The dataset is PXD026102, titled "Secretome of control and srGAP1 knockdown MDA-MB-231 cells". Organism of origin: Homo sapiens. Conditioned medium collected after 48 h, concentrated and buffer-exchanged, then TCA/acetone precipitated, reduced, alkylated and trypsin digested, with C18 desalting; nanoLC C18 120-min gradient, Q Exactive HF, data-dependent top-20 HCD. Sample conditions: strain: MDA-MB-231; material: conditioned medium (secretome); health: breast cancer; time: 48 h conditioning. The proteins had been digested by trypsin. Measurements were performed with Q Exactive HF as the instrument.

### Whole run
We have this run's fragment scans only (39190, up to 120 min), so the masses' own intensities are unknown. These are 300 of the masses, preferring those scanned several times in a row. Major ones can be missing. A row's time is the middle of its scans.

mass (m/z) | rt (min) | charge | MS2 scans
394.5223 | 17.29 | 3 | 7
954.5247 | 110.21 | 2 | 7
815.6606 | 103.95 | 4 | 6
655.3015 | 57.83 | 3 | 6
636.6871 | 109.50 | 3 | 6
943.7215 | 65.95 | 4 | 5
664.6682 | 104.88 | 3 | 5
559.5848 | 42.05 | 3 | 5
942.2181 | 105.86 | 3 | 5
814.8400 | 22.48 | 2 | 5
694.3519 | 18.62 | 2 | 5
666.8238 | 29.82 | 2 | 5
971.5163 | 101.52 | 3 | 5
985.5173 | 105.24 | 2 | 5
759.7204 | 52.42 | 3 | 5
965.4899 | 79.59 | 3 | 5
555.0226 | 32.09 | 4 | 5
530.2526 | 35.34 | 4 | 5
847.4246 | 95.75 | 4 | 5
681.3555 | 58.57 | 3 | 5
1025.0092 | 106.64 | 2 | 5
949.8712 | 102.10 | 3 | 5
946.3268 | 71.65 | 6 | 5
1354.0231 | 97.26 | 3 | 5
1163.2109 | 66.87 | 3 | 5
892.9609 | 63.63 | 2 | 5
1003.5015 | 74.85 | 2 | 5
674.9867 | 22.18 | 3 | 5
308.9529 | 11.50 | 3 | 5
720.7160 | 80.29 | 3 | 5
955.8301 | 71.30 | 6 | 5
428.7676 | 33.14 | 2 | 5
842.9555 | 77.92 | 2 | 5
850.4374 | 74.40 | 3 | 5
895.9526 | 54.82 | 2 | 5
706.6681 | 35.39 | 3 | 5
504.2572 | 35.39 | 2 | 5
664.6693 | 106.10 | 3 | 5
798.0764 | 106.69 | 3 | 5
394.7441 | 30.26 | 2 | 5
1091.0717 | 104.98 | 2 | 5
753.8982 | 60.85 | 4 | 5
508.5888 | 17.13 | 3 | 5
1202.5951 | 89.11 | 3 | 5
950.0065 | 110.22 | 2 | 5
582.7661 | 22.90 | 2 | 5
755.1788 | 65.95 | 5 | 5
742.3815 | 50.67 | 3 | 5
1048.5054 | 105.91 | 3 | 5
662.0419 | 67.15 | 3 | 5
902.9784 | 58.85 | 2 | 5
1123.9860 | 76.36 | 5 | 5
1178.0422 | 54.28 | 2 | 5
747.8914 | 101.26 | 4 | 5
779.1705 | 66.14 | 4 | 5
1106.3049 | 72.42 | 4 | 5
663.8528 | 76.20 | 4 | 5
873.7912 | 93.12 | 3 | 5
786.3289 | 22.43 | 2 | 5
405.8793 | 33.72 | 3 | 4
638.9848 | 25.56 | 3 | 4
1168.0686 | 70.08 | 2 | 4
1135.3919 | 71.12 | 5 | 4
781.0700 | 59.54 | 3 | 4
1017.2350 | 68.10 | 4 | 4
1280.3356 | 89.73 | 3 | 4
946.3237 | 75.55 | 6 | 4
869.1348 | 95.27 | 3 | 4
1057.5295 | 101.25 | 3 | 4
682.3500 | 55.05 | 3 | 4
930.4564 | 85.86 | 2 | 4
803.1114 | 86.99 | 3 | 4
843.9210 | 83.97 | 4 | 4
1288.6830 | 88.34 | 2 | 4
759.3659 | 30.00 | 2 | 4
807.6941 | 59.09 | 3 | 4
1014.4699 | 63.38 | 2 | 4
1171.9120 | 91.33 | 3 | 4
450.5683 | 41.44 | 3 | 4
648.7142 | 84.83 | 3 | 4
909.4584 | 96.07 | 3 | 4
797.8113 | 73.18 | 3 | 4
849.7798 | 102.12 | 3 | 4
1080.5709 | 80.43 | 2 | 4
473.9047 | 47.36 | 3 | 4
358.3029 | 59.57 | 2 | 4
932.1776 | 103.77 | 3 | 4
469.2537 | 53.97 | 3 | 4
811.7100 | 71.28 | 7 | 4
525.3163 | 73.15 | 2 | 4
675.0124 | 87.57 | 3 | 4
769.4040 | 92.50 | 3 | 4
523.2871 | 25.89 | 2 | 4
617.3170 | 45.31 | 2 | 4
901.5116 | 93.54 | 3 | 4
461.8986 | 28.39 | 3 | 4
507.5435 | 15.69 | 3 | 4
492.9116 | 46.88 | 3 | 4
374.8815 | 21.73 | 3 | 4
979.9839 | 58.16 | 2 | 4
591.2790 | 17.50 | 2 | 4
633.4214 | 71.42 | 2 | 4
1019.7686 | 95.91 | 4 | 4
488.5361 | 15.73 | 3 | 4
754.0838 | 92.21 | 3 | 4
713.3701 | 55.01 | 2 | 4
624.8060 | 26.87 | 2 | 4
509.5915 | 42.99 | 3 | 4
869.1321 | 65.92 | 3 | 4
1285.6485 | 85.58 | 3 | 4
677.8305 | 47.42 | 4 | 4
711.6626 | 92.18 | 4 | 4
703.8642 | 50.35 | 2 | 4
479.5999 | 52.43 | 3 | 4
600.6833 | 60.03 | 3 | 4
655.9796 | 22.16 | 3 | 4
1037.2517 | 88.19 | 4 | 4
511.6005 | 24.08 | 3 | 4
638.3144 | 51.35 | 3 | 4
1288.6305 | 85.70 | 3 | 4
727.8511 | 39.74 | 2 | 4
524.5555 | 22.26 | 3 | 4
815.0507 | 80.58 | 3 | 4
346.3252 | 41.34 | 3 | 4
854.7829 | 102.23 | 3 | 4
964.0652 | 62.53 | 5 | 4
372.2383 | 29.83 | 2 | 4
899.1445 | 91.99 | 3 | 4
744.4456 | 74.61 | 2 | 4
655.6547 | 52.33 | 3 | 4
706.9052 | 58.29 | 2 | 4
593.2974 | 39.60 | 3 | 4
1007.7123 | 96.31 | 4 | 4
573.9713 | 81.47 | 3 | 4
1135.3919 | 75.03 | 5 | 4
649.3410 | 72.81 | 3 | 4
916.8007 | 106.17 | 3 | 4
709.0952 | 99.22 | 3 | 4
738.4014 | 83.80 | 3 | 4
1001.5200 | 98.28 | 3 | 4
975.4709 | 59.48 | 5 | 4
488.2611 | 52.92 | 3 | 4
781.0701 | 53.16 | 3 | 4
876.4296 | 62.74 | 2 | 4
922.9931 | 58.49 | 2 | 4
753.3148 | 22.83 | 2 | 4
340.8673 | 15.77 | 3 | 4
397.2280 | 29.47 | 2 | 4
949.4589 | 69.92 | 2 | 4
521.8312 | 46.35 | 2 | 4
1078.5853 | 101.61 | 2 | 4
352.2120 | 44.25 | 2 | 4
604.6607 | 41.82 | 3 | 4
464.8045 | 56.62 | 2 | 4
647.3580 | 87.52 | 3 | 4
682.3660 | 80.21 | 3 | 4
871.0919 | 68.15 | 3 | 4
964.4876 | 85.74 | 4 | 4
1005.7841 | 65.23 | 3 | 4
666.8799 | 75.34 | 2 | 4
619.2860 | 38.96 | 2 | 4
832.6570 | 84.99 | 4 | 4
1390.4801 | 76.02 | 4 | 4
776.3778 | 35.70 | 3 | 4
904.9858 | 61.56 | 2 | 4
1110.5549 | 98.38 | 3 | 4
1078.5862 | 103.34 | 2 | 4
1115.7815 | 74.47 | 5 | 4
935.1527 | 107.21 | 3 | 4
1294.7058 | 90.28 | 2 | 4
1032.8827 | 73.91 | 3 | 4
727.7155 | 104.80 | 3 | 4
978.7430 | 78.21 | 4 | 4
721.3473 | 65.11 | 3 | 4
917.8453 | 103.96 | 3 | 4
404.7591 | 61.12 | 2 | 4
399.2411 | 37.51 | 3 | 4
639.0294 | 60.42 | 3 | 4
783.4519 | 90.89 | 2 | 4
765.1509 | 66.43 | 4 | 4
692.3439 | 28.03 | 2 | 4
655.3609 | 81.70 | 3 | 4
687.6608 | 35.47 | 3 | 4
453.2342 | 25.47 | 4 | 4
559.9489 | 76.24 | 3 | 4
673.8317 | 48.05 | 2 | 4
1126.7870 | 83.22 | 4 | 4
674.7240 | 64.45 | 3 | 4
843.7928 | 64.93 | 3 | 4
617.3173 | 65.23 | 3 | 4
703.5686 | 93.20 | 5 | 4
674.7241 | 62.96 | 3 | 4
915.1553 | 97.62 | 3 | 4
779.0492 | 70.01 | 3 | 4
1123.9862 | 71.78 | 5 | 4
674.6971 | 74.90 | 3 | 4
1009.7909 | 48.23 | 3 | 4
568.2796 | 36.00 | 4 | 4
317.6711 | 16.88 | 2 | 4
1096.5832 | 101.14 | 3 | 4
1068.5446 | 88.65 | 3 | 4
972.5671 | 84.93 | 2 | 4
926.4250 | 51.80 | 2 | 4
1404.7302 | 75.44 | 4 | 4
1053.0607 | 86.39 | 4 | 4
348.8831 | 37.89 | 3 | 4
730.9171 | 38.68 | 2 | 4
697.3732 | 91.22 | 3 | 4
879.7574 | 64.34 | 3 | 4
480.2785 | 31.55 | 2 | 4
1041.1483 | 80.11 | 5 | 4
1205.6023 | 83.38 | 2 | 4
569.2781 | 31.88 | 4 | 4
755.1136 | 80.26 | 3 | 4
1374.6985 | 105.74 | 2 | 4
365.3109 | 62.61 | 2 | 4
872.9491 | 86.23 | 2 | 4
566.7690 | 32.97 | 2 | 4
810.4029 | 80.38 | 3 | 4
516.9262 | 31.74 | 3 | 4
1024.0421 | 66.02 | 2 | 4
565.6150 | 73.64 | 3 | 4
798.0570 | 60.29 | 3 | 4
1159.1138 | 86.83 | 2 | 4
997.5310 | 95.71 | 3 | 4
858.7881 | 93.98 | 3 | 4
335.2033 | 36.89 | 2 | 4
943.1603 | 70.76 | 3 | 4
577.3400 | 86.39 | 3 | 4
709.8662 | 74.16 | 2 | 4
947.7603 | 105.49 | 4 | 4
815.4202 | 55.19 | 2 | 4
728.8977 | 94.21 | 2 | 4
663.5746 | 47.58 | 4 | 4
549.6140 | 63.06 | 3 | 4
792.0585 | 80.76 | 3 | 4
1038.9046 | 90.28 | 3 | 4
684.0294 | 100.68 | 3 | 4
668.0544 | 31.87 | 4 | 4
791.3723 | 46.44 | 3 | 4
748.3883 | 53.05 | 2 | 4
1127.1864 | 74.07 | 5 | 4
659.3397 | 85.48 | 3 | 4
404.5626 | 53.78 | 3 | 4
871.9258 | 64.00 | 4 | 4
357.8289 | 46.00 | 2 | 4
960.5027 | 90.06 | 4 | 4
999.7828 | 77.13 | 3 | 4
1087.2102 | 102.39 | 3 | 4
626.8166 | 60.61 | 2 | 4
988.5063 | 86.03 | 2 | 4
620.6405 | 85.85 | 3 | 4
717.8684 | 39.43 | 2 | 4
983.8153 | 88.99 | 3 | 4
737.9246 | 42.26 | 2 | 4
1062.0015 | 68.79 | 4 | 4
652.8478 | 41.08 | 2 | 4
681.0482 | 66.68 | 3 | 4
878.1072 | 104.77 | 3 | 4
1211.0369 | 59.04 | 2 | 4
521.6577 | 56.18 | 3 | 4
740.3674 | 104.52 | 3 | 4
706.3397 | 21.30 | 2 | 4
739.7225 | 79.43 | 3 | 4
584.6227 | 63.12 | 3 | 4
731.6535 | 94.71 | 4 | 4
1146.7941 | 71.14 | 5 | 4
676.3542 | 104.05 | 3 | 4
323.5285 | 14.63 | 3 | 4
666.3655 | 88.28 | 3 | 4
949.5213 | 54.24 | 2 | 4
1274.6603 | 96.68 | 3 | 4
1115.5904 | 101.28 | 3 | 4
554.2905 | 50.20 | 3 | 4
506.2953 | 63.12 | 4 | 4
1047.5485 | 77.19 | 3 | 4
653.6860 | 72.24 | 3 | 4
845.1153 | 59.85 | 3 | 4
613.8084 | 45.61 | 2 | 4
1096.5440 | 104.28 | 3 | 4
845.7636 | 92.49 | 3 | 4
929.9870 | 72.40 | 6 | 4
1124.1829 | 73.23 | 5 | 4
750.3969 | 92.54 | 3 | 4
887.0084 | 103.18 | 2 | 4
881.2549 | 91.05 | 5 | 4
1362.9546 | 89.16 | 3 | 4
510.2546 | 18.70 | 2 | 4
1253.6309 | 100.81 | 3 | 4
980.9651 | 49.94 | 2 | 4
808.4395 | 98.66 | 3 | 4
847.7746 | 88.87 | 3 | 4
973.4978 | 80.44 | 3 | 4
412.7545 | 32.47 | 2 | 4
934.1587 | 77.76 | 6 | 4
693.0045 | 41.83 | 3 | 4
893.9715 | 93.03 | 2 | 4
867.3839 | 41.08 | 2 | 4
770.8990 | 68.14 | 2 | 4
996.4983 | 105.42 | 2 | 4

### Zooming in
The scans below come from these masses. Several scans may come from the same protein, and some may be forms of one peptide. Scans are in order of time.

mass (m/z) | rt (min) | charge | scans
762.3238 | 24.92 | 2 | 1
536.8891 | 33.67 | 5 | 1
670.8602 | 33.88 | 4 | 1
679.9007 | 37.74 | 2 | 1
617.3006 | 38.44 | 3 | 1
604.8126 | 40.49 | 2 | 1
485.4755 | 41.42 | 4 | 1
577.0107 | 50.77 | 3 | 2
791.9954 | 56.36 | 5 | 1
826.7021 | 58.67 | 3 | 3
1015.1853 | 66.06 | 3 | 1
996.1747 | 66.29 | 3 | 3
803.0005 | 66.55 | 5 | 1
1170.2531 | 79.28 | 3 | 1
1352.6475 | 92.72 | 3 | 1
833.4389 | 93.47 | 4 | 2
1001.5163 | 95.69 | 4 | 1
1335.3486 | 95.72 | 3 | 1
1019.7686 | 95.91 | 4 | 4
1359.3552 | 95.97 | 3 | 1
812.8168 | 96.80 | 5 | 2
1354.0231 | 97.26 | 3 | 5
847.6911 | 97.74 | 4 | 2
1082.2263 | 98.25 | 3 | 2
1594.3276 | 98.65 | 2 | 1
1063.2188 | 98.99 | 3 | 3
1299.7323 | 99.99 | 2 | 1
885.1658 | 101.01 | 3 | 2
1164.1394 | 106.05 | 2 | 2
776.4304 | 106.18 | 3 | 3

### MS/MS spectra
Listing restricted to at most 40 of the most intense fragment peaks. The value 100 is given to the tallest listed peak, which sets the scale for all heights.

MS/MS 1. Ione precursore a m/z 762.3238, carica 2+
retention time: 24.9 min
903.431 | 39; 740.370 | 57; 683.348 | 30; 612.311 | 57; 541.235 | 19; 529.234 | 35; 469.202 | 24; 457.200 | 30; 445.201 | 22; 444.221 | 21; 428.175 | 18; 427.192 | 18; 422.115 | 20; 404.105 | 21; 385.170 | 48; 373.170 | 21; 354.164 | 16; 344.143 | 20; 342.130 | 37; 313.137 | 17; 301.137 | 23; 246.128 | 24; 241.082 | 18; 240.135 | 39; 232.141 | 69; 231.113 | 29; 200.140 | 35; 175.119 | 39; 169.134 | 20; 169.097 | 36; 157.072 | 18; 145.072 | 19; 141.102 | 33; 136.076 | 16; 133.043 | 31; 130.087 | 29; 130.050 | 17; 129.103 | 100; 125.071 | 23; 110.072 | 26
Peak labels: 175.119 [y1 +R], 232.141 [y2 +G], 444.221 [y4 +PD], 612.311 [y6 +PA], 683.348 [y7 +A], 903.431 [y9 +GY], 422.115 [b3 +C(cam)TC(cam)], 427.192 [y4-NH3], 404.105 [b3-H2O], 133.043 [a1], 240.135 [internal APA], 136.076 [Y immonium]
Top candidate: C(cam)TC(cam)AQGYAPAPDGR (98%)

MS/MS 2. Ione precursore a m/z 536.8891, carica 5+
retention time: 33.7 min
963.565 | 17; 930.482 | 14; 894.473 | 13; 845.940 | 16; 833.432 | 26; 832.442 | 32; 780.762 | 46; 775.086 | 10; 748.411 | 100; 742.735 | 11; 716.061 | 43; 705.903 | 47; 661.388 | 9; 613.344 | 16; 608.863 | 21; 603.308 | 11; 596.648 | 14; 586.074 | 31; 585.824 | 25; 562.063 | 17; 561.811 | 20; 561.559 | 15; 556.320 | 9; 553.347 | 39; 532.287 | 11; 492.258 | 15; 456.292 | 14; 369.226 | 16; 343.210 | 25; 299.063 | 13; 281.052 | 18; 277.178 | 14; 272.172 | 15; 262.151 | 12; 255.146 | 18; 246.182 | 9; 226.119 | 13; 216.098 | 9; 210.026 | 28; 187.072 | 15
Peak labels: 272.172 [y2 +PR], 343.210 [y3 +A], 456.292 [y4 +L], 553.347 [y5 +P], 277.178 [y5++], 963.565 [y9], 608.863 [y11++ +PR], 705.903 [y13++ +GH], 716.061 [y21+++], 748.411 [y22+++ +P], 780.762 [y23+++ +P], 187.072 [b2 +DA], 255.146 [y2-NH3], 216.098 [a3], 226.119 [internal AGP]
Top candidate: DAGPPPGAAPRPADGHPRPLAEPLAPR (90%)

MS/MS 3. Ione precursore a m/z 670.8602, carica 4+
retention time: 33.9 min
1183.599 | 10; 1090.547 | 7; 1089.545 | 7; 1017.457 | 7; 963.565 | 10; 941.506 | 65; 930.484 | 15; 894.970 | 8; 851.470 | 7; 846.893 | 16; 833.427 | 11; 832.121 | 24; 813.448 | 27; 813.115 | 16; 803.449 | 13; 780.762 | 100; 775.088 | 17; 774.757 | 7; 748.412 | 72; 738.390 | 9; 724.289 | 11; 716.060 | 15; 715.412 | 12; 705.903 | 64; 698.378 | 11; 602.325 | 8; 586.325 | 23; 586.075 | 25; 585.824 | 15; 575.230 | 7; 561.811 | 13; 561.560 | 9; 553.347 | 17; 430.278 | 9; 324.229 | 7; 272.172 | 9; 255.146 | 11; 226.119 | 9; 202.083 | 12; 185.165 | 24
Same neutral mass as scan 2, in a different charge state and at about the same time. Shared peaks include scan 2's y2, y5, y9, y13++, y21+++, y22+++ and y23+++.
Peak labels: 272.172 [y2 +PR], 553.347 [y5 +PLA], 963.565 [y9], 705.903 [y13++], 716.060 [y21+++], 748.412 [y22+++ +P], 780.762 [y23+++ +P], 813.115 [y24+++ +P], 832.121 [y25+++ +G], 255.146 [y2-NH3], 226.119 [internal AGP], 813.448 [y24+++ isotope]
Top candidate: DAGPPPGAAPRPADGHPRPLAEPLAPR (90%)

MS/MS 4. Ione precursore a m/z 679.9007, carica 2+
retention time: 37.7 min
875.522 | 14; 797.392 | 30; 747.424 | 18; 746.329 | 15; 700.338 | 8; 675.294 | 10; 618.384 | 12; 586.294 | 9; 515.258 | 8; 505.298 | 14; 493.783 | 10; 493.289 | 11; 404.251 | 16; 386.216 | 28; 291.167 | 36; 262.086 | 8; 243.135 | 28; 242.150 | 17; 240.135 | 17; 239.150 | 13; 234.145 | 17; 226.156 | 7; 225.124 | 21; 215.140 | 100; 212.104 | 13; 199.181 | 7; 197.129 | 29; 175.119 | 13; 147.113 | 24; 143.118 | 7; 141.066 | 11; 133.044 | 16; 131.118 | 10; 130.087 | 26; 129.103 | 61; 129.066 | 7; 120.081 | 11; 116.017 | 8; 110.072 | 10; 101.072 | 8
Peak labels: 147.113 [y1 +K], 234.145 [y2 +S], 291.167 [y3 +G], 404.251 [y4 +I], 505.298 [y5 +T], 618.384 [y6 +L], 747.424 [y7 +E], 875.522 [y8 +K], 243.135 [b2 +EL], 129.103 [y1-H2O], 130.087 [y1-NH3], 493.289 [y9-H2O++], 493.783 [y9-NH3++], 225.124 [b2-H2O], 215.140 [a2], 242.150 [internal IQ], 101.072 [Q immonium]
Top candidate: ELIQKELTIGSK (99%)

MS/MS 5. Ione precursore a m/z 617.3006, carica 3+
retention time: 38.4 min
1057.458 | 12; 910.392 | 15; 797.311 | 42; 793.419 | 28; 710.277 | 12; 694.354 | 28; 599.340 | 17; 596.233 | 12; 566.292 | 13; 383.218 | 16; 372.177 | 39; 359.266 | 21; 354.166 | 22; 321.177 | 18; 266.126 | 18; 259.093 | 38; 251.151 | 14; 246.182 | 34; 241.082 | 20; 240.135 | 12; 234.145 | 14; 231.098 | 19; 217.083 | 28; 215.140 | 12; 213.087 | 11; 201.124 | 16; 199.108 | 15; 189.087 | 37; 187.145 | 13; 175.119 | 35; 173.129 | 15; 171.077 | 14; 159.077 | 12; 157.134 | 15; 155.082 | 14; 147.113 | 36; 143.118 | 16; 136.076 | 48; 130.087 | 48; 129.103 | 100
Peak labels: 147.113 [y1 +K], 234.145 [y2 +S], 321.177 [y3 +S], 596.233 [y5 +C(cam)D], 710.277 [y6 +N], 797.311 [y7 +S], 910.392 [y8 +I], 1057.458 [y9 +F], 217.083 [b2 +SE], 566.292 [b5 +VLH], 694.354 [b6 +Q], 793.419 [b7 +V], 129.103 [y1-H2O], 130.087 [y1-NH3], 189.087 [a2]
Top candidate: SEVLHQVFISNC(cam)DSSK (99%)

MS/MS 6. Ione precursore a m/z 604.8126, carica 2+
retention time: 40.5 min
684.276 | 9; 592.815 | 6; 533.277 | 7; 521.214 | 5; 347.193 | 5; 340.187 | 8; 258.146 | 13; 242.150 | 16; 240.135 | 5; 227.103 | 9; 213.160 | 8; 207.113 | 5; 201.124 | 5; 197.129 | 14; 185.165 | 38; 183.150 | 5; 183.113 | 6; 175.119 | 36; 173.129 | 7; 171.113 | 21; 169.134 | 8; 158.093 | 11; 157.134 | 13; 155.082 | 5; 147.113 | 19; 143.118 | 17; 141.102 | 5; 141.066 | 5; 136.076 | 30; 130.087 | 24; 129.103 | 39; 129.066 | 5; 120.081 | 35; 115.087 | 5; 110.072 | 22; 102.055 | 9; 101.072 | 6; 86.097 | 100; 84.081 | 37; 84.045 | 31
Peak labels: 175.119 [y1 +R], 521.214 [y4 +AC(cam)D], 684.276 [y5 +Y], 171.113 [b2 +LG], 242.150 [b3 +A], 158.093 [y1-NH3], 143.118 [a2], 86.097 [L/I immonium], 136.076 [Y immonium]
Top candidate: LGAVALYAC(cam)DR (80%)

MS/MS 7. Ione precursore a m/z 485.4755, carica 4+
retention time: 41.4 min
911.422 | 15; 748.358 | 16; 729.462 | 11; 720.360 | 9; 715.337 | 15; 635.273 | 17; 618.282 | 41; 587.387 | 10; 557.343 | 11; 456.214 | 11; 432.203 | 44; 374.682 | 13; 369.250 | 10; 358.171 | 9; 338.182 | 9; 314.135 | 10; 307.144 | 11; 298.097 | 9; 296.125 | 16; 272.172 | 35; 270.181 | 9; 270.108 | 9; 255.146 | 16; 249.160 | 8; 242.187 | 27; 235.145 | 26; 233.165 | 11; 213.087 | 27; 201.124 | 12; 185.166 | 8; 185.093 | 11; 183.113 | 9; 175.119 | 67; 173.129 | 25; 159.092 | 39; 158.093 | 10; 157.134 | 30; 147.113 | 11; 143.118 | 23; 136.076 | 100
Peak labels: 175.119 [y1 +R], 272.172 [y2 +P], 432.203 [y3 +C(cam)], 618.282 [y4 +W], 715.337 [y5 +P], 358.171 [y5++], 201.124 [b2 +SI], 338.182 [b3 +H], 635.273 [b5 +C(cam)H], 748.358 [b6 +L], 374.682 [b6++], 911.422 [b7 +Y], 456.214 [b7++], 158.093 [y1-NH3], 255.146 [y2-NH3], 183.113 [b2-H2O], 173.129 [a2], 720.360 [a6], 185.093 [internal PD-CO], 213.087 [internal PD], 296.125 [internal PDT-H2O], 298.097 [internal HC(cam)], 314.135 [internal PDT], 136.076 [Y immonium], 159.092 [W immonium]
Top candidate: SIHC(cam)HLYPDTPWC(cam)PR (99%)

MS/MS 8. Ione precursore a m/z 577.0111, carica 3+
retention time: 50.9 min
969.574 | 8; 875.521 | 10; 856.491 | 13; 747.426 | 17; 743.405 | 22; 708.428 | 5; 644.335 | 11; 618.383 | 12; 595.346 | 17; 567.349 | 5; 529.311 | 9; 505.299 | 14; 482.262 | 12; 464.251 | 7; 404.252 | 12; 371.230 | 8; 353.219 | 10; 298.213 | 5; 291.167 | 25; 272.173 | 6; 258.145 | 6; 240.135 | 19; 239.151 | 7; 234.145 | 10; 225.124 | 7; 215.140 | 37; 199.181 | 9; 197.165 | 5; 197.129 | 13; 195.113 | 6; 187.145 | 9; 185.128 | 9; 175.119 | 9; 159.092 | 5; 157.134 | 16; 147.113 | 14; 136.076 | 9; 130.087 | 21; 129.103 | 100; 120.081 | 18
Relative to scan 4, this peptide measures about 370.22 Da heavier. Shared peaks include that scan's y1, y2, y3, y4, y5, y6, y7 and y8.
Peak labels: 147.113 [y1 +K], 234.145 [y2 +S], 291.167 [y3 +G], 404.252 [y4 +I], 505.299 [y5 +T], 618.383 [y6 +L], 747.426 [y7 +E], 875.521 [y8 +K], 371.230 [b3 +ELK], 129.103 [y1-H2O], 130.087 [y1-NH3], 225.124 [b2-H2O], 353.219 [b3-H2O], 482.262 [b4-H2O], 595.346 [b5-H2O], 708.428 [b6-H2O], 215.140 [a2], 240.135 [internal KE-H2O], 258.145 [internal KE]
Top candidate: ELKELIQKELTIGSK (98%)

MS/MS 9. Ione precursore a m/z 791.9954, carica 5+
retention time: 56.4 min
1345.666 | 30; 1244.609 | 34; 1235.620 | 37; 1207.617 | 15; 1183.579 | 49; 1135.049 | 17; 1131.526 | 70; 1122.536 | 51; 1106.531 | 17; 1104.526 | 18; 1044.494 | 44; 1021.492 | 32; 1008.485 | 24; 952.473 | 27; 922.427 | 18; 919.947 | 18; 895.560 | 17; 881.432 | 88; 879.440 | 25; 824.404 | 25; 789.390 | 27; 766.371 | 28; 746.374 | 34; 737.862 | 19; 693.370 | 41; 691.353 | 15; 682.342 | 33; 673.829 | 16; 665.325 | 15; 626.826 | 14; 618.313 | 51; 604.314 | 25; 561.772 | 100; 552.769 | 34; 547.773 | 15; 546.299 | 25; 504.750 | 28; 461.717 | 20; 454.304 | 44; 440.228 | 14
Peak labels: 546.299 [y4], 693.370 [y5 +F], 824.404 [y6 +M], 881.432 [y7 +G], 1044.494 [y8 +Y], 1131.526 [y9 +S], 1244.609 [y10 +L], 1345.666 [y11 +T], 919.947 [y15++], 1135.049 [y19++], 1183.579 [y20++ +P], 789.390 [y20+++], 766.371 [b7], 879.440 [b8 +L], 440.228 [b8++], 1008.485 [b9 +E], 504.750 [b9++], 1122.536 [b10 +N], 561.772 [b10++], 1235.620 [b11 +L], 618.313 [b11++], 682.342 [b12++ +Q], 746.374 [b13++ +Q], 1104.526 [b10-H2O], 552.769 [b10-H2O++], 673.829 [b12-NH3++], 737.862 [b13-NH3++], 1207.617 [a11], 665.325 [internal PTSELH]
Top candidate: SGLFHSHLENLQQVPTSELHEQVTLSYGMFENKR (99%)

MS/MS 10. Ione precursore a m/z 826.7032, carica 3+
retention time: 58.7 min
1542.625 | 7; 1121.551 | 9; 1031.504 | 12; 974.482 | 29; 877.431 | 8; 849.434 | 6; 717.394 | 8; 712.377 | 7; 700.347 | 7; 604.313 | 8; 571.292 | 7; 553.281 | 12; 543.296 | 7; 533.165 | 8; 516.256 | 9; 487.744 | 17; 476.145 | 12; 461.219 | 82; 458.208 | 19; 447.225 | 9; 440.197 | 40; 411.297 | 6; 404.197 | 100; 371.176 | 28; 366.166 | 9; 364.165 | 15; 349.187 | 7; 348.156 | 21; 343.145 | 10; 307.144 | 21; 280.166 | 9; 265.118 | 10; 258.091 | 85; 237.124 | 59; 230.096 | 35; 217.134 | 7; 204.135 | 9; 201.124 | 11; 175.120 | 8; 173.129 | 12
Peak labels: 175.120 [y1 +R], 712.377 [y5], 849.434 [y6 +H], 1542.625 [y12], 543.296 [b5-H2O]
Top candidate: IKFGDFDIEDSDSC(cam)HFNYLR (60%)

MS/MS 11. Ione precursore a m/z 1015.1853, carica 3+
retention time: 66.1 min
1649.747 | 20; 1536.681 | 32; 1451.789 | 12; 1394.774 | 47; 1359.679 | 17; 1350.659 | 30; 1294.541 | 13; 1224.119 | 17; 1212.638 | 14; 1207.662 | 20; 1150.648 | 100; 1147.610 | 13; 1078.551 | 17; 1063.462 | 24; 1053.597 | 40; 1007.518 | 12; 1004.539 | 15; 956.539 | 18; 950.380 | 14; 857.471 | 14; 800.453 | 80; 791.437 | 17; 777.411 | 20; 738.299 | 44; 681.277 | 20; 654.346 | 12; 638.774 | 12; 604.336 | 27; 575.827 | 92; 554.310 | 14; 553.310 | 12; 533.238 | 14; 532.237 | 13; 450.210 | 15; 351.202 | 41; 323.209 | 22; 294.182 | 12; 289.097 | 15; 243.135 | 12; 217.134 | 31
Peak labels: 800.453 [y7], 956.539 [y9 +GV], 1053.597 [y10 +P], 1150.648 [y11 +P], 575.827 [y11++], 1394.774 [y13 +PF], 289.097 [b2 +(cam)-AC(cam)], 738.299 [b6], 950.380 [b8 +PD], 1063.462 [b9 +I], 532.237 [b9++], 1294.541 [b12 +SSG], 1536.681 [b14 +LE], 1649.747 [b15 +L], 638.774 [b12-H2O++], 243.135 [internal LE], 351.202 [internal PPGV], 450.210 [internal PSHQ], 654.346 [internal PTLDNI]
Top candidate: (cam)-AC(cam)PSHQPDISSGLELPFPPGVPTLDNIK (35%)

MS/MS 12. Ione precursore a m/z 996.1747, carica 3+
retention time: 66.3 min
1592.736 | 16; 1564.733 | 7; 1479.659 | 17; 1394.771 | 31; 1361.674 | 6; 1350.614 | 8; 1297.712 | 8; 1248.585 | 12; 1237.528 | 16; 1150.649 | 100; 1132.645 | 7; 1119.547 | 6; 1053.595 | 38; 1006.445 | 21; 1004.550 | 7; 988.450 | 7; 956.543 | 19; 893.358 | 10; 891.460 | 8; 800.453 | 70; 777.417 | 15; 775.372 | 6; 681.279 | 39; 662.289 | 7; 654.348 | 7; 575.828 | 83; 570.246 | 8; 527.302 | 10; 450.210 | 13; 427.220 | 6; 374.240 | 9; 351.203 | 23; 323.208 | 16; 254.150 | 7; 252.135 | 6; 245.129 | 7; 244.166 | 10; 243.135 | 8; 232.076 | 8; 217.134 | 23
Peak labels: 374.240 [y3 +NIK], 800.453 [y7], 956.543 [y9 +GV], 1053.595 [y10 +P], 527.302 [y10++], 1150.649 [y11 +P], 575.828 [y11++], 1297.712 [y12 +F], 1394.771 [y13 +P], 232.076 [b2 +AC(cam)], 681.279 [b6], 893.358 [b8 +PD], 1006.445 [b9 +I], 1237.528 [b12 +SSG], 1350.614 [b13 +L], 1479.659 [b14 +E], 1592.736 [b15 +L], 1132.645 [y11-H2O], 217.134 [internal PF-CO], 243.135 [internal LE], 245.129 [internal PF], 252.135 [internal PPG], 254.150 [internal PGV], 351.203 [internal PPGV], 427.220 [internal PTLD], 450.210 [internal PSHQ], 654.348 [internal PTLDNI], 662.289 [internal PSHQPD]
Top candidate: AC(cam)PSHQPDISSGLELPFPPGVPTLDNIK (99%)

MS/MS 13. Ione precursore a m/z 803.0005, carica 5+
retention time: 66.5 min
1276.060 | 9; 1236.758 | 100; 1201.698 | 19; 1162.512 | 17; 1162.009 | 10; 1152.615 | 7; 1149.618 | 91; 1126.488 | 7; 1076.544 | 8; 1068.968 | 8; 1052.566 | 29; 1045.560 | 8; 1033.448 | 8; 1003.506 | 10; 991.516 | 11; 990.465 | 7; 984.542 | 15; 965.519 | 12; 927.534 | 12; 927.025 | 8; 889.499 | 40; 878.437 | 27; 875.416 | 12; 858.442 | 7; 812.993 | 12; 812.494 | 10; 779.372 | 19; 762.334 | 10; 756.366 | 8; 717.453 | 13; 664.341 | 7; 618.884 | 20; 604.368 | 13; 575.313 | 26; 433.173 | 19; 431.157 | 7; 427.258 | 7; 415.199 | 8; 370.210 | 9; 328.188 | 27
Peak labels: 604.368 [y5], 717.453 [y6 +I], 889.499 [y8 +GD], 1052.566 [y9 +Y], 1149.618 [y10 +P], 575.313 [y10++], 328.188 [b3 +VVE], 427.258 [b4 +V], 415.199 [internal EVW], 431.157 [internal WDE], 433.173 [internal PYGD]
Top candidate: VVEVWWDEYKDYFYASRPESQALPYGDISELKK (60%)

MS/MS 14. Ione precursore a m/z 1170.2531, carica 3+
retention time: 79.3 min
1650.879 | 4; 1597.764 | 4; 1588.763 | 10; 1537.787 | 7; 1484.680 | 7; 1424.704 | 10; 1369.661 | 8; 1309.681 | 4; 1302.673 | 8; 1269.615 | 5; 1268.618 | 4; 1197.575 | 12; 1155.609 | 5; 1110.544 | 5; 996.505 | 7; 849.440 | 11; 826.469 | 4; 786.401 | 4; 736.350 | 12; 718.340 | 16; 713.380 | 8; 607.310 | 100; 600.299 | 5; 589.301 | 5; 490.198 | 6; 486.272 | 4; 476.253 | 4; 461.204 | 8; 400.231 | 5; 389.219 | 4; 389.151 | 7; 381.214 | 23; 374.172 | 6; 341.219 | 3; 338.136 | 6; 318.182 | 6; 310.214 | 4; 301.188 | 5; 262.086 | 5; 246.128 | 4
Peak labels: 381.214 [y3 +FSK], 607.310 [y5 +PE], 736.350 [y6 +E], 849.440 [y7 +L], 996.505 [y8 +F], 1110.544 [y9 +N], 1197.575 [y10 +S], 1268.618 [y11 +A], 1369.661 [y12 +T], 1484.680 [y13 +D], 1597.764 [y14 +L], 318.182 [b3 +GFL], 389.219 [b4 +A], 476.253 [b5 +S], 1309.681 [b12], 1424.704 [b13 +D], 1537.787 [b14 +L], 1650.879 [b15 +I], 589.301 [y5-H2O], 718.340 [y6-H2O], 262.086 [internal TC(cam)], 338.136 [internal SYS], 374.172 [internal PEF], 389.151 [internal C(cam)LD], 461.204 [internal PEFS], 490.198 [internal TC(cam)LD], 1269.615 [y11 isotope]
Top candidate: GFLASYSVIDKQDLITC(cam)LDTASNFLEPEFSK (99%)

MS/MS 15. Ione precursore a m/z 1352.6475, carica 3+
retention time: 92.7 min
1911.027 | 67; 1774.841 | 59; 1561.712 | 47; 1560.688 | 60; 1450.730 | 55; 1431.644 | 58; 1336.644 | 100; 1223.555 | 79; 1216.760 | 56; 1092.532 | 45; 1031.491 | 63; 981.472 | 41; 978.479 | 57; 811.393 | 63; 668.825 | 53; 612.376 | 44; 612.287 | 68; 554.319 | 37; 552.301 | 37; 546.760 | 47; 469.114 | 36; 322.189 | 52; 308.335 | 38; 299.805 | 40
Peak labels: 552.301 [y4], 1431.644 [y11], 1560.688 [y12 +E], 1774.841 [y14 +TI], 322.189 [b3 +LHA], 978.479 [b8], 1092.532 [b9 +N], 546.760 [b9++], 1223.555 [b10 +M], 612.287 [b10++], 1336.644 [b11 +I], 668.825 [b11++], 811.393 [b14++ +LGD], 981.472 [b17-NH3++], 1031.491 [b18-H2O++]
Top candidate: LHAYDQHLNMILGDVEETVTTIEIDEETYEEIYK at M+2 (90%)

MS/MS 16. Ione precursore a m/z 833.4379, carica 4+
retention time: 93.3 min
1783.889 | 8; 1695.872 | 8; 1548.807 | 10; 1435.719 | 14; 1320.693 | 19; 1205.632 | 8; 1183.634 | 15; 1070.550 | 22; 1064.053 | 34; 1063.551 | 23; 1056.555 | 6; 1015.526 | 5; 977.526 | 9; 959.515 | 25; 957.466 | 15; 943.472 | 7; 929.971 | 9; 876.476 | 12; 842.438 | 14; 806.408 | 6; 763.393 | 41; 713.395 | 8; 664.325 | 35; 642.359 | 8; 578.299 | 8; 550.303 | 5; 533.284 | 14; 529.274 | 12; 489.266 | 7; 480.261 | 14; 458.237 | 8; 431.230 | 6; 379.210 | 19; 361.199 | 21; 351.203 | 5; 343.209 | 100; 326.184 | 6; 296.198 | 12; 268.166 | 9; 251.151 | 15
Peak labels: 343.209 [y3 +PAR], 458.237 [y4 +D], 529.274 [y5 +A], 642.359 [y6 +L], 713.395 [y7 +A], 842.438 [y8 +E], 957.466 [y9 +D], 1070.550 [y10 +L], 1183.634 [y11 +L], 1320.693 [y12 +H], 1435.719 [y13 +D], 1548.807 [y14 +I], 1695.872 [y15 +F], 929.971 [y16++ +Y], 1063.551 [y19++ +PGI], 251.151 [b2 +HL], 379.210 [b3 +Q], 533.284 [b5 +PG], 664.325 [b6 +M], 763.393 [b7 +V], 876.476 [b8 +L], 977.526 [b9 +T], 489.266 [b9++], 1205.632 [b11 +VE], 326.184 [y3-NH3], 361.199 [b3-H2O], 959.515 [b9-H2O], 480.261 [b9-H2O++], 268.166 [internal PGI], 431.230 [internal PGIY], 578.299 [internal PGIYF], 1064.053 [y19++ isotope]
Top candidate: HLQPGMVLTVEPGIYFIDHLLDEALADPAR (99%)

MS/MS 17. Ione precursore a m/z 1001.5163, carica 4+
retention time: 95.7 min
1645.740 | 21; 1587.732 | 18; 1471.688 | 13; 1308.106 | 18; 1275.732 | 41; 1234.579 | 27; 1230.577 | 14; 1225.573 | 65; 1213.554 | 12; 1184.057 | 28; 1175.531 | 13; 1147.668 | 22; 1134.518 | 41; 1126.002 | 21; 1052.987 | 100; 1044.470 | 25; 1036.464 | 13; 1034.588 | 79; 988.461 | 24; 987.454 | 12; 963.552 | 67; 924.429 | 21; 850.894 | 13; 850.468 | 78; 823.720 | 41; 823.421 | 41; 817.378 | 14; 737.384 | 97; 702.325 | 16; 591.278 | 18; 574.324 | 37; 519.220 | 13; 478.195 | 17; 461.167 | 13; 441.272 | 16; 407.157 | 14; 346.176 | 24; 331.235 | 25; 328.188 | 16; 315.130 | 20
Peak labels: 331.235 [y3 +ALK], 574.324 [y5 +NE], 737.384 [y6 +Y], 850.468 [y7 +I], 963.552 [y8 +L], 1034.588 [y9 +A], 1147.668 [y10 +L], 1275.732 [y12 +GA], 987.454 [b8], 1230.577 [b10 +KD], 850.894 [b14++], 924.429 [b15++ +F], 988.461 [b16++ +Q], 1052.987 [b17++ +E], 702.325 [b17+++], 1134.518 [b18++ +Y], 1184.057 [b19++ +V], 1234.579 [b20++ +T], 1308.106 [b21++ +F], 1213.554 [b10-NH3], 1044.470 [b17-NH3++], 1126.002 [b18-NH3++], 1175.531 [b19-NH3++], 1225.573 [b20-H2O++], 346.176 [a3], 315.130 [internal NEA], 407.157 [internal YNE], 478.195 [internal YNEA], 519.220 [internal NFQE]
Top candidate: LMEDLDRNKDQEVNFQEYVTFLGALALIYNEALK (99%)
Likely also present: DLVILLYETALLSSGFSLEDPQTHANR/3 at m/z 1001.53, with 328.188 [b3], 441.272 [b4], 823.421 [y7], 1471.688 [y13]

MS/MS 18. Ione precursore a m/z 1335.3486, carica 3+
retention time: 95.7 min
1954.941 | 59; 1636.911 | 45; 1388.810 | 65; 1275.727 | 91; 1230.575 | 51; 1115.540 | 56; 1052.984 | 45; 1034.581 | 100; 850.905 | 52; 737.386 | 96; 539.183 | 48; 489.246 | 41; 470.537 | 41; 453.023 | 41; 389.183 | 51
Peak labels: 737.386 [y6], 1034.581 [y9 +ALI], 1275.727 [y12 +GAL], 1388.810 [y13 +L], 1636.911 [y15 +TF], 1115.540 [b9], 1230.575 [b10 +D], 850.905 [b14++], 1052.984 [b17++ +FQE], 489.246 [internal VNFQ]
Top candidate: LMEDLDRNKDQEVNFQEYVTFLGALALIYNEALK at M+1 (90%)

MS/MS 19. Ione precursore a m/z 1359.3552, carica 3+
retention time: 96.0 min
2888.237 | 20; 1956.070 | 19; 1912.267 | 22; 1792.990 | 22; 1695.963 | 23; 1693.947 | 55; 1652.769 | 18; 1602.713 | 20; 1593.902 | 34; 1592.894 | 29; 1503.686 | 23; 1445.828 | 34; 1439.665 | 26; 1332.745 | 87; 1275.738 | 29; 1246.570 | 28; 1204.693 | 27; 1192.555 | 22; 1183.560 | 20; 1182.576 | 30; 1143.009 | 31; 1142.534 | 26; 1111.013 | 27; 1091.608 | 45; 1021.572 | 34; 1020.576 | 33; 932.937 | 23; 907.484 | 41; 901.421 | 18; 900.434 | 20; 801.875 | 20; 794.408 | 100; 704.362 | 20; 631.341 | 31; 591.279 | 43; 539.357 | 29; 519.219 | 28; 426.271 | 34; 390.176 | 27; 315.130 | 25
Peak labels: 631.341 [y5], 794.408 [y6 +Y], 907.484 [y7 +I], 1020.576 [y8 +L], 1091.608 [y9 +A], 1204.693 [y10 +L], 1275.738 [y11 +A], 1332.745 [y12 +G], 1445.828 [y13 +L], 1592.894 [y14 +F], 1693.947 [y15 +T], 1792.990 [y16 +V], 1956.070 [y17 +Y], 390.176 [b3 +LM(ox)E], 1246.570 [b10], 1503.686 [b12 +QE], 1602.713 [b13 +V], 801.875 [b13++], 1142.534 [b18++], 1182.576 [b10-CH4SO], 1439.665 [b12-CH4SO], 519.219 [internal NFQE], 1021.572 [y8 isotope], 1593.902 [y14 isotope]
Top candidate: LM(ox)EDLDRNKDQEVNFQEYVTFLGALALIYNE(cam)ALK (65%)

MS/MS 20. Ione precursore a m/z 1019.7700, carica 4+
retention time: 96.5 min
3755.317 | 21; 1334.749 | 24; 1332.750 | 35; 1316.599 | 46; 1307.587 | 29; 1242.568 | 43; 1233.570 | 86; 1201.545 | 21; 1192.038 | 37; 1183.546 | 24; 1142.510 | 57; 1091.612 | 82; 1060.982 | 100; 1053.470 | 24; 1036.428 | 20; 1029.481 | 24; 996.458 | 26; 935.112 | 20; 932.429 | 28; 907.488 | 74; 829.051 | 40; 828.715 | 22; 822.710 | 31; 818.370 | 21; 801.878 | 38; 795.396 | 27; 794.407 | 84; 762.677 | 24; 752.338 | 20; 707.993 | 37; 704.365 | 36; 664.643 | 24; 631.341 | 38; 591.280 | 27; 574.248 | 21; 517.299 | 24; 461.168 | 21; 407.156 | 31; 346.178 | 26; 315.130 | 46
Peak labels: 517.299 [y4], 631.341 [y5 +N], 794.407 [y6 +Y], 907.488 [y7 +I], 1091.612 [y9 +AL], 1332.750 [y12 +GAL], 752.338 [b12++], 801.878 [b13++ +V], 932.429 [b15++ +NF], 996.458 [b16++ +Q], 664.643 [b16+++], 1060.982 [b17++ +E], 1142.510 [b18++ +Y], 1192.038 [b19++ +V], 1242.568 [b20++ +T], 828.715 [b20+++], 1233.570 [b20-H2O++], 1307.587 [b21-NH3++], 829.051 [b20+++ isotope]
Top candidate: LM(ox)EDLDRNKDQEVNFQEYVTFLGALALIYNE(cam)ALK (35%)

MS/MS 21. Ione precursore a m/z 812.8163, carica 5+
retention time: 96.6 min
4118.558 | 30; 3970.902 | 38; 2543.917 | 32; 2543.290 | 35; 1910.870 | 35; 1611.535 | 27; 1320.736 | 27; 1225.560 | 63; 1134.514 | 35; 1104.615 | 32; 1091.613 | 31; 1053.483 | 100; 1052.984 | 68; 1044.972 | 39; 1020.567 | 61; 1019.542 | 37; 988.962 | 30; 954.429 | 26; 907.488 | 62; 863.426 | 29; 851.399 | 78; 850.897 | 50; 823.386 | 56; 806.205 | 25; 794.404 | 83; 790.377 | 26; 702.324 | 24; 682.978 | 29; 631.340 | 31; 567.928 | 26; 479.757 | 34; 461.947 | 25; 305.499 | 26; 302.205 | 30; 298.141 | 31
Peak labels: 631.340 [y5], 794.404 [y6 +Y], 907.488 [y7 +I], 1020.567 [y8 +L], 1091.613 [y9 +A], 850.897 [b14++], 1052.984 [b17++ +FQE], 702.324 [b17+++], 1134.514 [b18++ +Y], 823.386 [b20+++ +VT], 1225.560 [b20-H2O++], 851.399 [b14++ isotope], 1053.483 [b17++ isotope]
Top candidate: LMEDLDRNKDQEVNFQEYVTFLGALALIYNE(cam)ALK (35%)

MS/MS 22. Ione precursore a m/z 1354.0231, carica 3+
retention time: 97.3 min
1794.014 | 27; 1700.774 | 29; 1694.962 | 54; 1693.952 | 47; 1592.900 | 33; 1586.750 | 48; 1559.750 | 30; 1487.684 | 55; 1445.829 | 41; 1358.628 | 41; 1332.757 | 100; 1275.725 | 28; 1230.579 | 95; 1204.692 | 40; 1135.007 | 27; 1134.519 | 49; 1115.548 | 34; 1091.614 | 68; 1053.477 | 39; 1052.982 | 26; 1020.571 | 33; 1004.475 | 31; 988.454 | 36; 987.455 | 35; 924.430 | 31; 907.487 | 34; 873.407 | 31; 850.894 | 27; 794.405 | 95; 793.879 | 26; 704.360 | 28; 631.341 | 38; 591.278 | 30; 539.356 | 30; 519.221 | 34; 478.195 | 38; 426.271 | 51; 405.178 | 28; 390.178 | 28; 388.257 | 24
Peak labels: 631.341 [y5], 794.405 [y6 +Y], 907.487 [y7 +I], 1020.571 [y8 +L], 1091.614 [y9 +A], 1204.692 [y10 +L], 1275.725 [y11 +A], 1332.757 [y12 +G], 1445.829 [y13 +L], 1592.900 [y14 +F], 1693.952 [y15 +T], 873.407 [b7], 987.455 [b8 +N], 1115.548 [b9 +K], 1230.579 [b10 +D], 1358.628 [b11 +Q], 1487.684 [b12 +E], 1586.750 [b13 +V], 793.879 [b13++], 1700.774 [b14 +N], 850.894 [b14++], 924.430 [b15++ +F], 988.454 [b16++ +Q], 1052.982 [b17++ +E], 1134.519 [b18++ +Y], 390.178 [internal NFQ], 405.178 [internal FQE], 519.221 [internal NFQE], 1053.477 [b17++ isotope], 1694.962 [y15 isotope]
Top candidate: LMEDLDRNKDQEVNFQEYVTFLGALALIYNE(cam)ALK (45%) / LMEDLDRNKDQEVNFQEYVTFLGALALIYNEALK(cam) (20%)

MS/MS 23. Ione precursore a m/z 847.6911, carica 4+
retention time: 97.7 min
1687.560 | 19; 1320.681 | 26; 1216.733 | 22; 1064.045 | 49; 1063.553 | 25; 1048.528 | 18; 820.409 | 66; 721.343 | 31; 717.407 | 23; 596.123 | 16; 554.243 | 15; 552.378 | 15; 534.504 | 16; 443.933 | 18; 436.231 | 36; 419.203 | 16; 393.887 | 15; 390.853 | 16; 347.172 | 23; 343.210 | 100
Peak labels: 343.210 [y3 +PAR], 1320.681 [y12], 1063.553 [y19++], 436.231 [b3 +(cam)-HLQ], 721.343 [b6 +PGM], 820.409 [b7 +V], 419.203 [b3-NH3], 1064.045 [y19++ isotope]
Top candidate: (cam)-HLQPGMVLTVEPGIYFIDHLLDEALADPAR (35%)

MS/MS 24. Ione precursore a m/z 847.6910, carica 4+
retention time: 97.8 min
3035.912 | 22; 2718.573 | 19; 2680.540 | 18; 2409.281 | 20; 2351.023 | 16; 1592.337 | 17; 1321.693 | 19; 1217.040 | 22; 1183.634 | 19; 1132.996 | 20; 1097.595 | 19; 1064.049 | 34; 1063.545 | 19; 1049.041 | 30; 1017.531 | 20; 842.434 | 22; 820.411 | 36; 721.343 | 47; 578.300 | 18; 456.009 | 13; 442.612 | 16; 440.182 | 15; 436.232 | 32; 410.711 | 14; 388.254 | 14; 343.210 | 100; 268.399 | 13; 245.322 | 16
Peak labels: 343.210 [y3 +PAR], 842.434 [y8], 1183.634 [y11 +LLD], 1063.545 [y19++], 436.232 [b3 +(cam)-HLQ], 721.343 [b6 +PGM], 820.411 [b7 +V], 410.711 [b7++], 1017.531 [b9-NH3], 578.300 [internal PGIYF], 1064.049 [y19++ isotope]
Top candidate: (cam)-HLQPGMVLTVEPGIYFIDHLLDEALADPAR (35%) / H(cam)LQPGMVLTVEPGIYFIDHLLDEALADPAR (5%)

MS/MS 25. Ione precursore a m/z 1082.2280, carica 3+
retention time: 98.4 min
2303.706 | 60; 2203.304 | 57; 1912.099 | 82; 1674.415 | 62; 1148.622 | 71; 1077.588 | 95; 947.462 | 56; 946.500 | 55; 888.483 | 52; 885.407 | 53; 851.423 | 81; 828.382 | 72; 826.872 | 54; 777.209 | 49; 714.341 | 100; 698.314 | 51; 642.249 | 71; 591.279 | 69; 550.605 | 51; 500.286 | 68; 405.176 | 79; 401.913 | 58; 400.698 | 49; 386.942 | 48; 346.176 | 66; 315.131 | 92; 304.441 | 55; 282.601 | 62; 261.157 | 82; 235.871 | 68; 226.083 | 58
Peak labels: 261.157 [y2 +K(cam)G], 851.423 [y7], 1077.588 [y9 +LI], 1148.622 [y10 +A], 714.341 [b6], 828.382 [b7 +N], 698.314 [b11++], 946.500 [y8-H2O], 315.131 [internal NEA], 405.176 [internal FQE]
Top candidate: NKDQEVNFQEYVTFLGALALIYNEALK(cam)G (35%) / NKDQEVNFQEYVTFLGALALIYNE(cam)ALKG (5%)

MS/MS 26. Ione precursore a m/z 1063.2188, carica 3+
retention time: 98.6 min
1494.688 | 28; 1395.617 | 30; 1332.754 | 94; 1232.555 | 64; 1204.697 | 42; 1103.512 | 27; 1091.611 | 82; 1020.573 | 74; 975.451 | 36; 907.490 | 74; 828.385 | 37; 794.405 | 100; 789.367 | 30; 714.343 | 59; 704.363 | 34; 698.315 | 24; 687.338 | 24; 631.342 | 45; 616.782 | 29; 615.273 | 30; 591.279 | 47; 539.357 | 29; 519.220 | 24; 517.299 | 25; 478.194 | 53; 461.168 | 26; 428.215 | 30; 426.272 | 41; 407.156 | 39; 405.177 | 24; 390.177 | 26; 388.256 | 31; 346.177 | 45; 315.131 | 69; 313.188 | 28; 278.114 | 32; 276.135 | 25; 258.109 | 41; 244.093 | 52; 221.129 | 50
Peak labels: 388.256 [y4], 517.299 [y5 +E], 631.342 [y6 +N], 794.405 [y7 +Y], 907.490 [y8 +I], 1020.573 [y9 +L], 1091.611 [y10 +A], 1204.697 [y11 +L], 1332.754 [y13 +GA], 615.273 [b5], 714.343 [b6 +V], 828.385 [b7 +N], 975.451 [b8 +F], 1103.512 [b9 +Q], 1232.555 [b10 +E], 616.782 [b10++], 1395.617 [b11 +Y], 698.315 [b11++], 1494.688 [b12 +V], 789.367 [b13-H2O++], 244.093 [internal DQ], 258.109 [internal QE], 276.135 [internal FQ], 278.114 [internal YN], 313.188 [internal GALA], 315.131 [internal NEA], 390.177 [internal NFQ], 405.177 [internal FQE], 407.156 [internal YNE], 428.215 [internal NEAL], 478.194 [internal YNEA], 519.220 [internal NFQE]
Top candidate: NKDQEVNFQEYVTFLGALALIYNEALKG (99%)

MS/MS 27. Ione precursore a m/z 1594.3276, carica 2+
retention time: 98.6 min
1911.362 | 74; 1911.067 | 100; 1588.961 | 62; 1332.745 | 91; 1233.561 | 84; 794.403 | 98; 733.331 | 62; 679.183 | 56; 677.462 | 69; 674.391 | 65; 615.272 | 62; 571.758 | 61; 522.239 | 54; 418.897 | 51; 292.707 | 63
The same neutral mass as scan 26, in a different charge state and at about the same time. Shared peaks include that scan's b5, y7 and y13.
Peak labels: 794.403 [y7], 1332.745 [y13], 615.272 [b5]
Top candidate: NKDQEVNFQEYVTFLGALALIYNEALKG (60%)

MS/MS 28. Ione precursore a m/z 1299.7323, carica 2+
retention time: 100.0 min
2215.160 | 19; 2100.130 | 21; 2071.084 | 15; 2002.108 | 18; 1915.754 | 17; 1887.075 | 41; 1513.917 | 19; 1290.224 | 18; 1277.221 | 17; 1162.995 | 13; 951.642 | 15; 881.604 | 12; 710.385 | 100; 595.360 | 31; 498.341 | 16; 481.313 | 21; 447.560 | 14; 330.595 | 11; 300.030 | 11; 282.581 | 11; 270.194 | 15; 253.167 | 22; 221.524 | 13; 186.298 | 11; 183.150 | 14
Peak labels: 498.341 [y4], 951.642 [y9], 1887.075 [y17], 2002.108 [y18 +D], 270.194 [b2 +IR], 595.360 [b5 +LPD], 710.385 [b6 +D], 481.313 [y4-NH3], 2100.130 [y19-NH3], 253.167 [b2-NH3], 1290.224 [precursor-NH3++]
Top candidate: IRLPDDC(cam)TIGYIVEALLGVPLIR at M+2 (60%)

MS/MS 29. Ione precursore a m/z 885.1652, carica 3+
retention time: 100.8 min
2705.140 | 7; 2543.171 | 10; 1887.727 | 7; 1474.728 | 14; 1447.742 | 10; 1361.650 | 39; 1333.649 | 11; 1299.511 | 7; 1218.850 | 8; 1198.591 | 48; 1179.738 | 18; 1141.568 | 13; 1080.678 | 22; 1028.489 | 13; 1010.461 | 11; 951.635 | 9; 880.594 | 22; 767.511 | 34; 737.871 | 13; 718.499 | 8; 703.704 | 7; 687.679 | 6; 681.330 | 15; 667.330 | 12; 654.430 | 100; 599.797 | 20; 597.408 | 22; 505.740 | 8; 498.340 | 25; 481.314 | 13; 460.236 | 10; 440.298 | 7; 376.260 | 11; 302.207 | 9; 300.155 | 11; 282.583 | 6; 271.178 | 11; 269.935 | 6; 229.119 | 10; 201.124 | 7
Peak labels: 498.340 [y4], 597.408 [y5 +V], 654.430 [y6 +G], 767.511 [y7 +L], 880.594 [y8 +L], 951.635 [y9 +A], 1080.678 [y10 +E], 1179.738 [y11 +V], 440.298 [b3 +(cam)-IRL], 1028.489 [b8], 1141.568 [b9 +I], 1198.591 [b10 +G], 599.797 [b10++], 1361.650 [b11 +Y], 681.330 [b11++], 1474.728 [b12 +I], 737.871 [b12++], 271.178 [y2-NH3], 481.314 [y4-NH3], 505.740 [b8-H2O++], 1333.649 [a11], 201.124 [internal VE-CO], 229.119 [internal VE], 300.155 [internal VEA]
Top candidate: (cam)-IRLPDDC(cam)TIGYIVEALLGVPLIR (65%)

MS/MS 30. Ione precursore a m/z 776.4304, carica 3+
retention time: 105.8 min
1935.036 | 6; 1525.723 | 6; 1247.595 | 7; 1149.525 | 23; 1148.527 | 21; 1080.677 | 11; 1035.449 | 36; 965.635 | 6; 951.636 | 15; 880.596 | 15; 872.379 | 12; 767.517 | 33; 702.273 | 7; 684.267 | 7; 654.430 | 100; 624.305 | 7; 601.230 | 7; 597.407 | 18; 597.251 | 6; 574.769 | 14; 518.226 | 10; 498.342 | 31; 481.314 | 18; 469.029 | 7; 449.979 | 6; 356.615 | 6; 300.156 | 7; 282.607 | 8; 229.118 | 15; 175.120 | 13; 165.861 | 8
Peak labels: 175.120 [y1 +R], 498.342 [y4 +PLI], 597.407 [y5 +V], 654.430 [y6 +G], 767.517 [y7 +L], 880.596 [y8 +L], 951.636 [y9 +A], 1080.677 [y10 +E], 601.230 [b5], 702.273 [b6 +T], 872.379 [b8 +IG], 1035.449 [b9 +Y], 1148.527 [b10 +I], 1247.595 [b11 +V], 481.314 [y4-NH3], 684.267 [b6-H2O], 229.118 [internal VE], 300.156 [internal VEA], 1149.525 [b10 isotope]
Top candidate: LPDDC(cam)TIGYIVEALLGVPLIR (95%)

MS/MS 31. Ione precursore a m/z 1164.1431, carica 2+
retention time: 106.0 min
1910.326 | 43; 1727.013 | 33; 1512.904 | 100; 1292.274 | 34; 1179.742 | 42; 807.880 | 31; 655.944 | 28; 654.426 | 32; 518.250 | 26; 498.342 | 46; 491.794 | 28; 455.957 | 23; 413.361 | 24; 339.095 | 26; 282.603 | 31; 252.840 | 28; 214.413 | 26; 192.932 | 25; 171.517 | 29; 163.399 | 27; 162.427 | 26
Peak labels: 498.342 [y4], 654.426 [y6 +GV], 1179.742 [y11], 1512.904 [y14 +GYI], 1727.013 [y16 +TI]
Top candidate: LPDDC(cam)TIGYIVEALLGVPLIR (90%)

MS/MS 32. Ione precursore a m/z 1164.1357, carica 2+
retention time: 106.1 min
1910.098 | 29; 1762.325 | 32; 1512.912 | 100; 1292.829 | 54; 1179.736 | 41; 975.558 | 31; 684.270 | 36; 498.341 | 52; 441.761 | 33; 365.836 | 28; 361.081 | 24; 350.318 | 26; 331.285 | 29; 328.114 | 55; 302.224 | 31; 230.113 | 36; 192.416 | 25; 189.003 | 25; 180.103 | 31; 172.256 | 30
The same precursor as scan 31 and at about the same time. Recurring here: scan 31's y4, y11 and y14.
Peak labels: 498.341 [y4], 1179.736 [y11], 1292.829 [y12 +I], 1512.912 [y14 +GY], 684.270 [b6-H2O], 328.114 [internal PDD]
Top candidate: LPDDC(cam)TIGYIVEALLGVPLIR (60%)

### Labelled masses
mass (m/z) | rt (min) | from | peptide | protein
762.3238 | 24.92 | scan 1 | C(cam)TC(cam)AQGYAPAPDGR | LTBP3
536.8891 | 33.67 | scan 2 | DAGPPPGAAPRPADGHPRPLAEPLAPR | LFNG
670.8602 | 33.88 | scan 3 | DAGPPPGAAPRPADGHPRPLAEPLAPR | LFNG
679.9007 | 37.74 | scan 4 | ELIQKELTIGSK | S100A6
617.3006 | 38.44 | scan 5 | SEVLHQVFISNC(cam)DSSK | GALNT7
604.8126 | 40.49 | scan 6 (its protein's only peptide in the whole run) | LGAVALYAC(cam)DR (uncertain) | SNED1, if the peptide is right (rests on one peptide)
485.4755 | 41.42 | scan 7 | SIHC(cam)HLYPDTPWC(cam)PR | LFNG
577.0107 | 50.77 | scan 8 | ELKELIQKELTIGSK | S100A6
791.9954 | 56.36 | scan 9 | SGLFHSHLENLQQVPTSELHEQVTLSYGMFENKR | LFNG
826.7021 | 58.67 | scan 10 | IKFGDFDIEDSDSC(cam)HFNYLR (uncertain) | DCBLD2, if the peptide is right
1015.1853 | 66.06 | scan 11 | (cam)-AC(cam)PSHQPDISSGLELPFPPGVPTLDNIK (only a guess) | ECM1, if the peptide is right
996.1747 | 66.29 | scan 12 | AC(cam)PSHQPDISSGLELPFPPGVPTLDNIK | ECM1
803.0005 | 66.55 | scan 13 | VVEVWWDEYKDYFYASRPESQALPYGDISELKK (uncertain) | GALNT7, if the peptide is right
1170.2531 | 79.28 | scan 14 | GFLASYSVIDKQDLITC(cam)LDTASNFLEPEFSK | DCBLD2
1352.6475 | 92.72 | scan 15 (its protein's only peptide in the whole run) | LHAYDQHLNMILGDVEETVTTIEIDEETYEEIYK at M+2 | LSM3 (rests on one peptide)
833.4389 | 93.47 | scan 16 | HLQPGMVLTVEPGIYFIDHLLDEALADPAR | PEPD
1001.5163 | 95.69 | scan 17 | LMEDLDRNKDQEVNFQEYVTFLGALALIYNEALK | S100A6
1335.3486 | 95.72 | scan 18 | LMEDLDRNKDQEVNFQEYVTFLGALALIYNEALK at M+1 | S100A6
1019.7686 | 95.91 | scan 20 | LM(ox)EDLDRNKDQEVNFQEYVTFLGALALIYNE(cam)ALK (only a guess) | S100A6, if the peptide is right
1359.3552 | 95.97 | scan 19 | LM(ox)EDLDRNKDQEVNFQEYVTFLGALALIYNE(cam)ALK (uncertain) | S100A6, if the peptide is right
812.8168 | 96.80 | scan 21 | LMEDLDRNKDQEVNFQEYVTFLGALALIYNE(cam)ALK (only a guess) | S100A6, if the peptide is right
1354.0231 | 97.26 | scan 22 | LMEDLDRNKDQEVNFQEYVTFLGALALIYNE(cam)ALK (only a guess) | S100A6, if the peptide is right
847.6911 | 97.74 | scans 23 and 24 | (cam)-HLQPGMVLTVEPGIYFIDHLLDEALADPAR (only a guess) | PEPD, if the peptide is right
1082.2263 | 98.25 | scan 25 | NKDQEVNFQEYVTFLGALALIYNEALK(cam)G (only a guess) | S100A6, if the peptide is right
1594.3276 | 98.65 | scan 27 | NKDQEVNFQEYVTFLGALALIYNEALKG (uncertain) | S100A6, if the peptide is right
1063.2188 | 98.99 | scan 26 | NKDQEVNFQEYVTFLGALALIYNEALKG | S100A6
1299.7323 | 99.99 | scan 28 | IRLPDDC(cam)TIGYIVEALLGVPLIR at M+2 (uncertain) | LFNG, if the peptide is right
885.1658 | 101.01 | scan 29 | (cam)-IRLPDDC(cam)TIGYIVEALLGVPLIR (uncertain) | LFNG, if the peptide is right
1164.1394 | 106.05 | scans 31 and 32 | LPDDC(cam)TIGYIVEALLGVPLIR | LFNG
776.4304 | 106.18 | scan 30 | LPDDC(cam)TIGYIVEALLGVPLIR | LFNG

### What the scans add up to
- Scans 2, 3, 7, 9, 30 and 31: 4 peptides of Beta-1,3-N-acetylglucosaminyltransferase lunatic fringe (LFNG, Q8NES3). These scans cover residues 87-113, 287-341 and 361-375 of its 379 residues. Scans 28, 29 and 32 may belong here too.
- Scans 4, 8, 17, 18 and 26: 4 peptides of Protein S100-A6 (S100A6, P06703). These scans cover residues 33-47 and 56-90 of its 90 residues. Scans 19, 20, 21, 22, 25 and 27 may belong here too.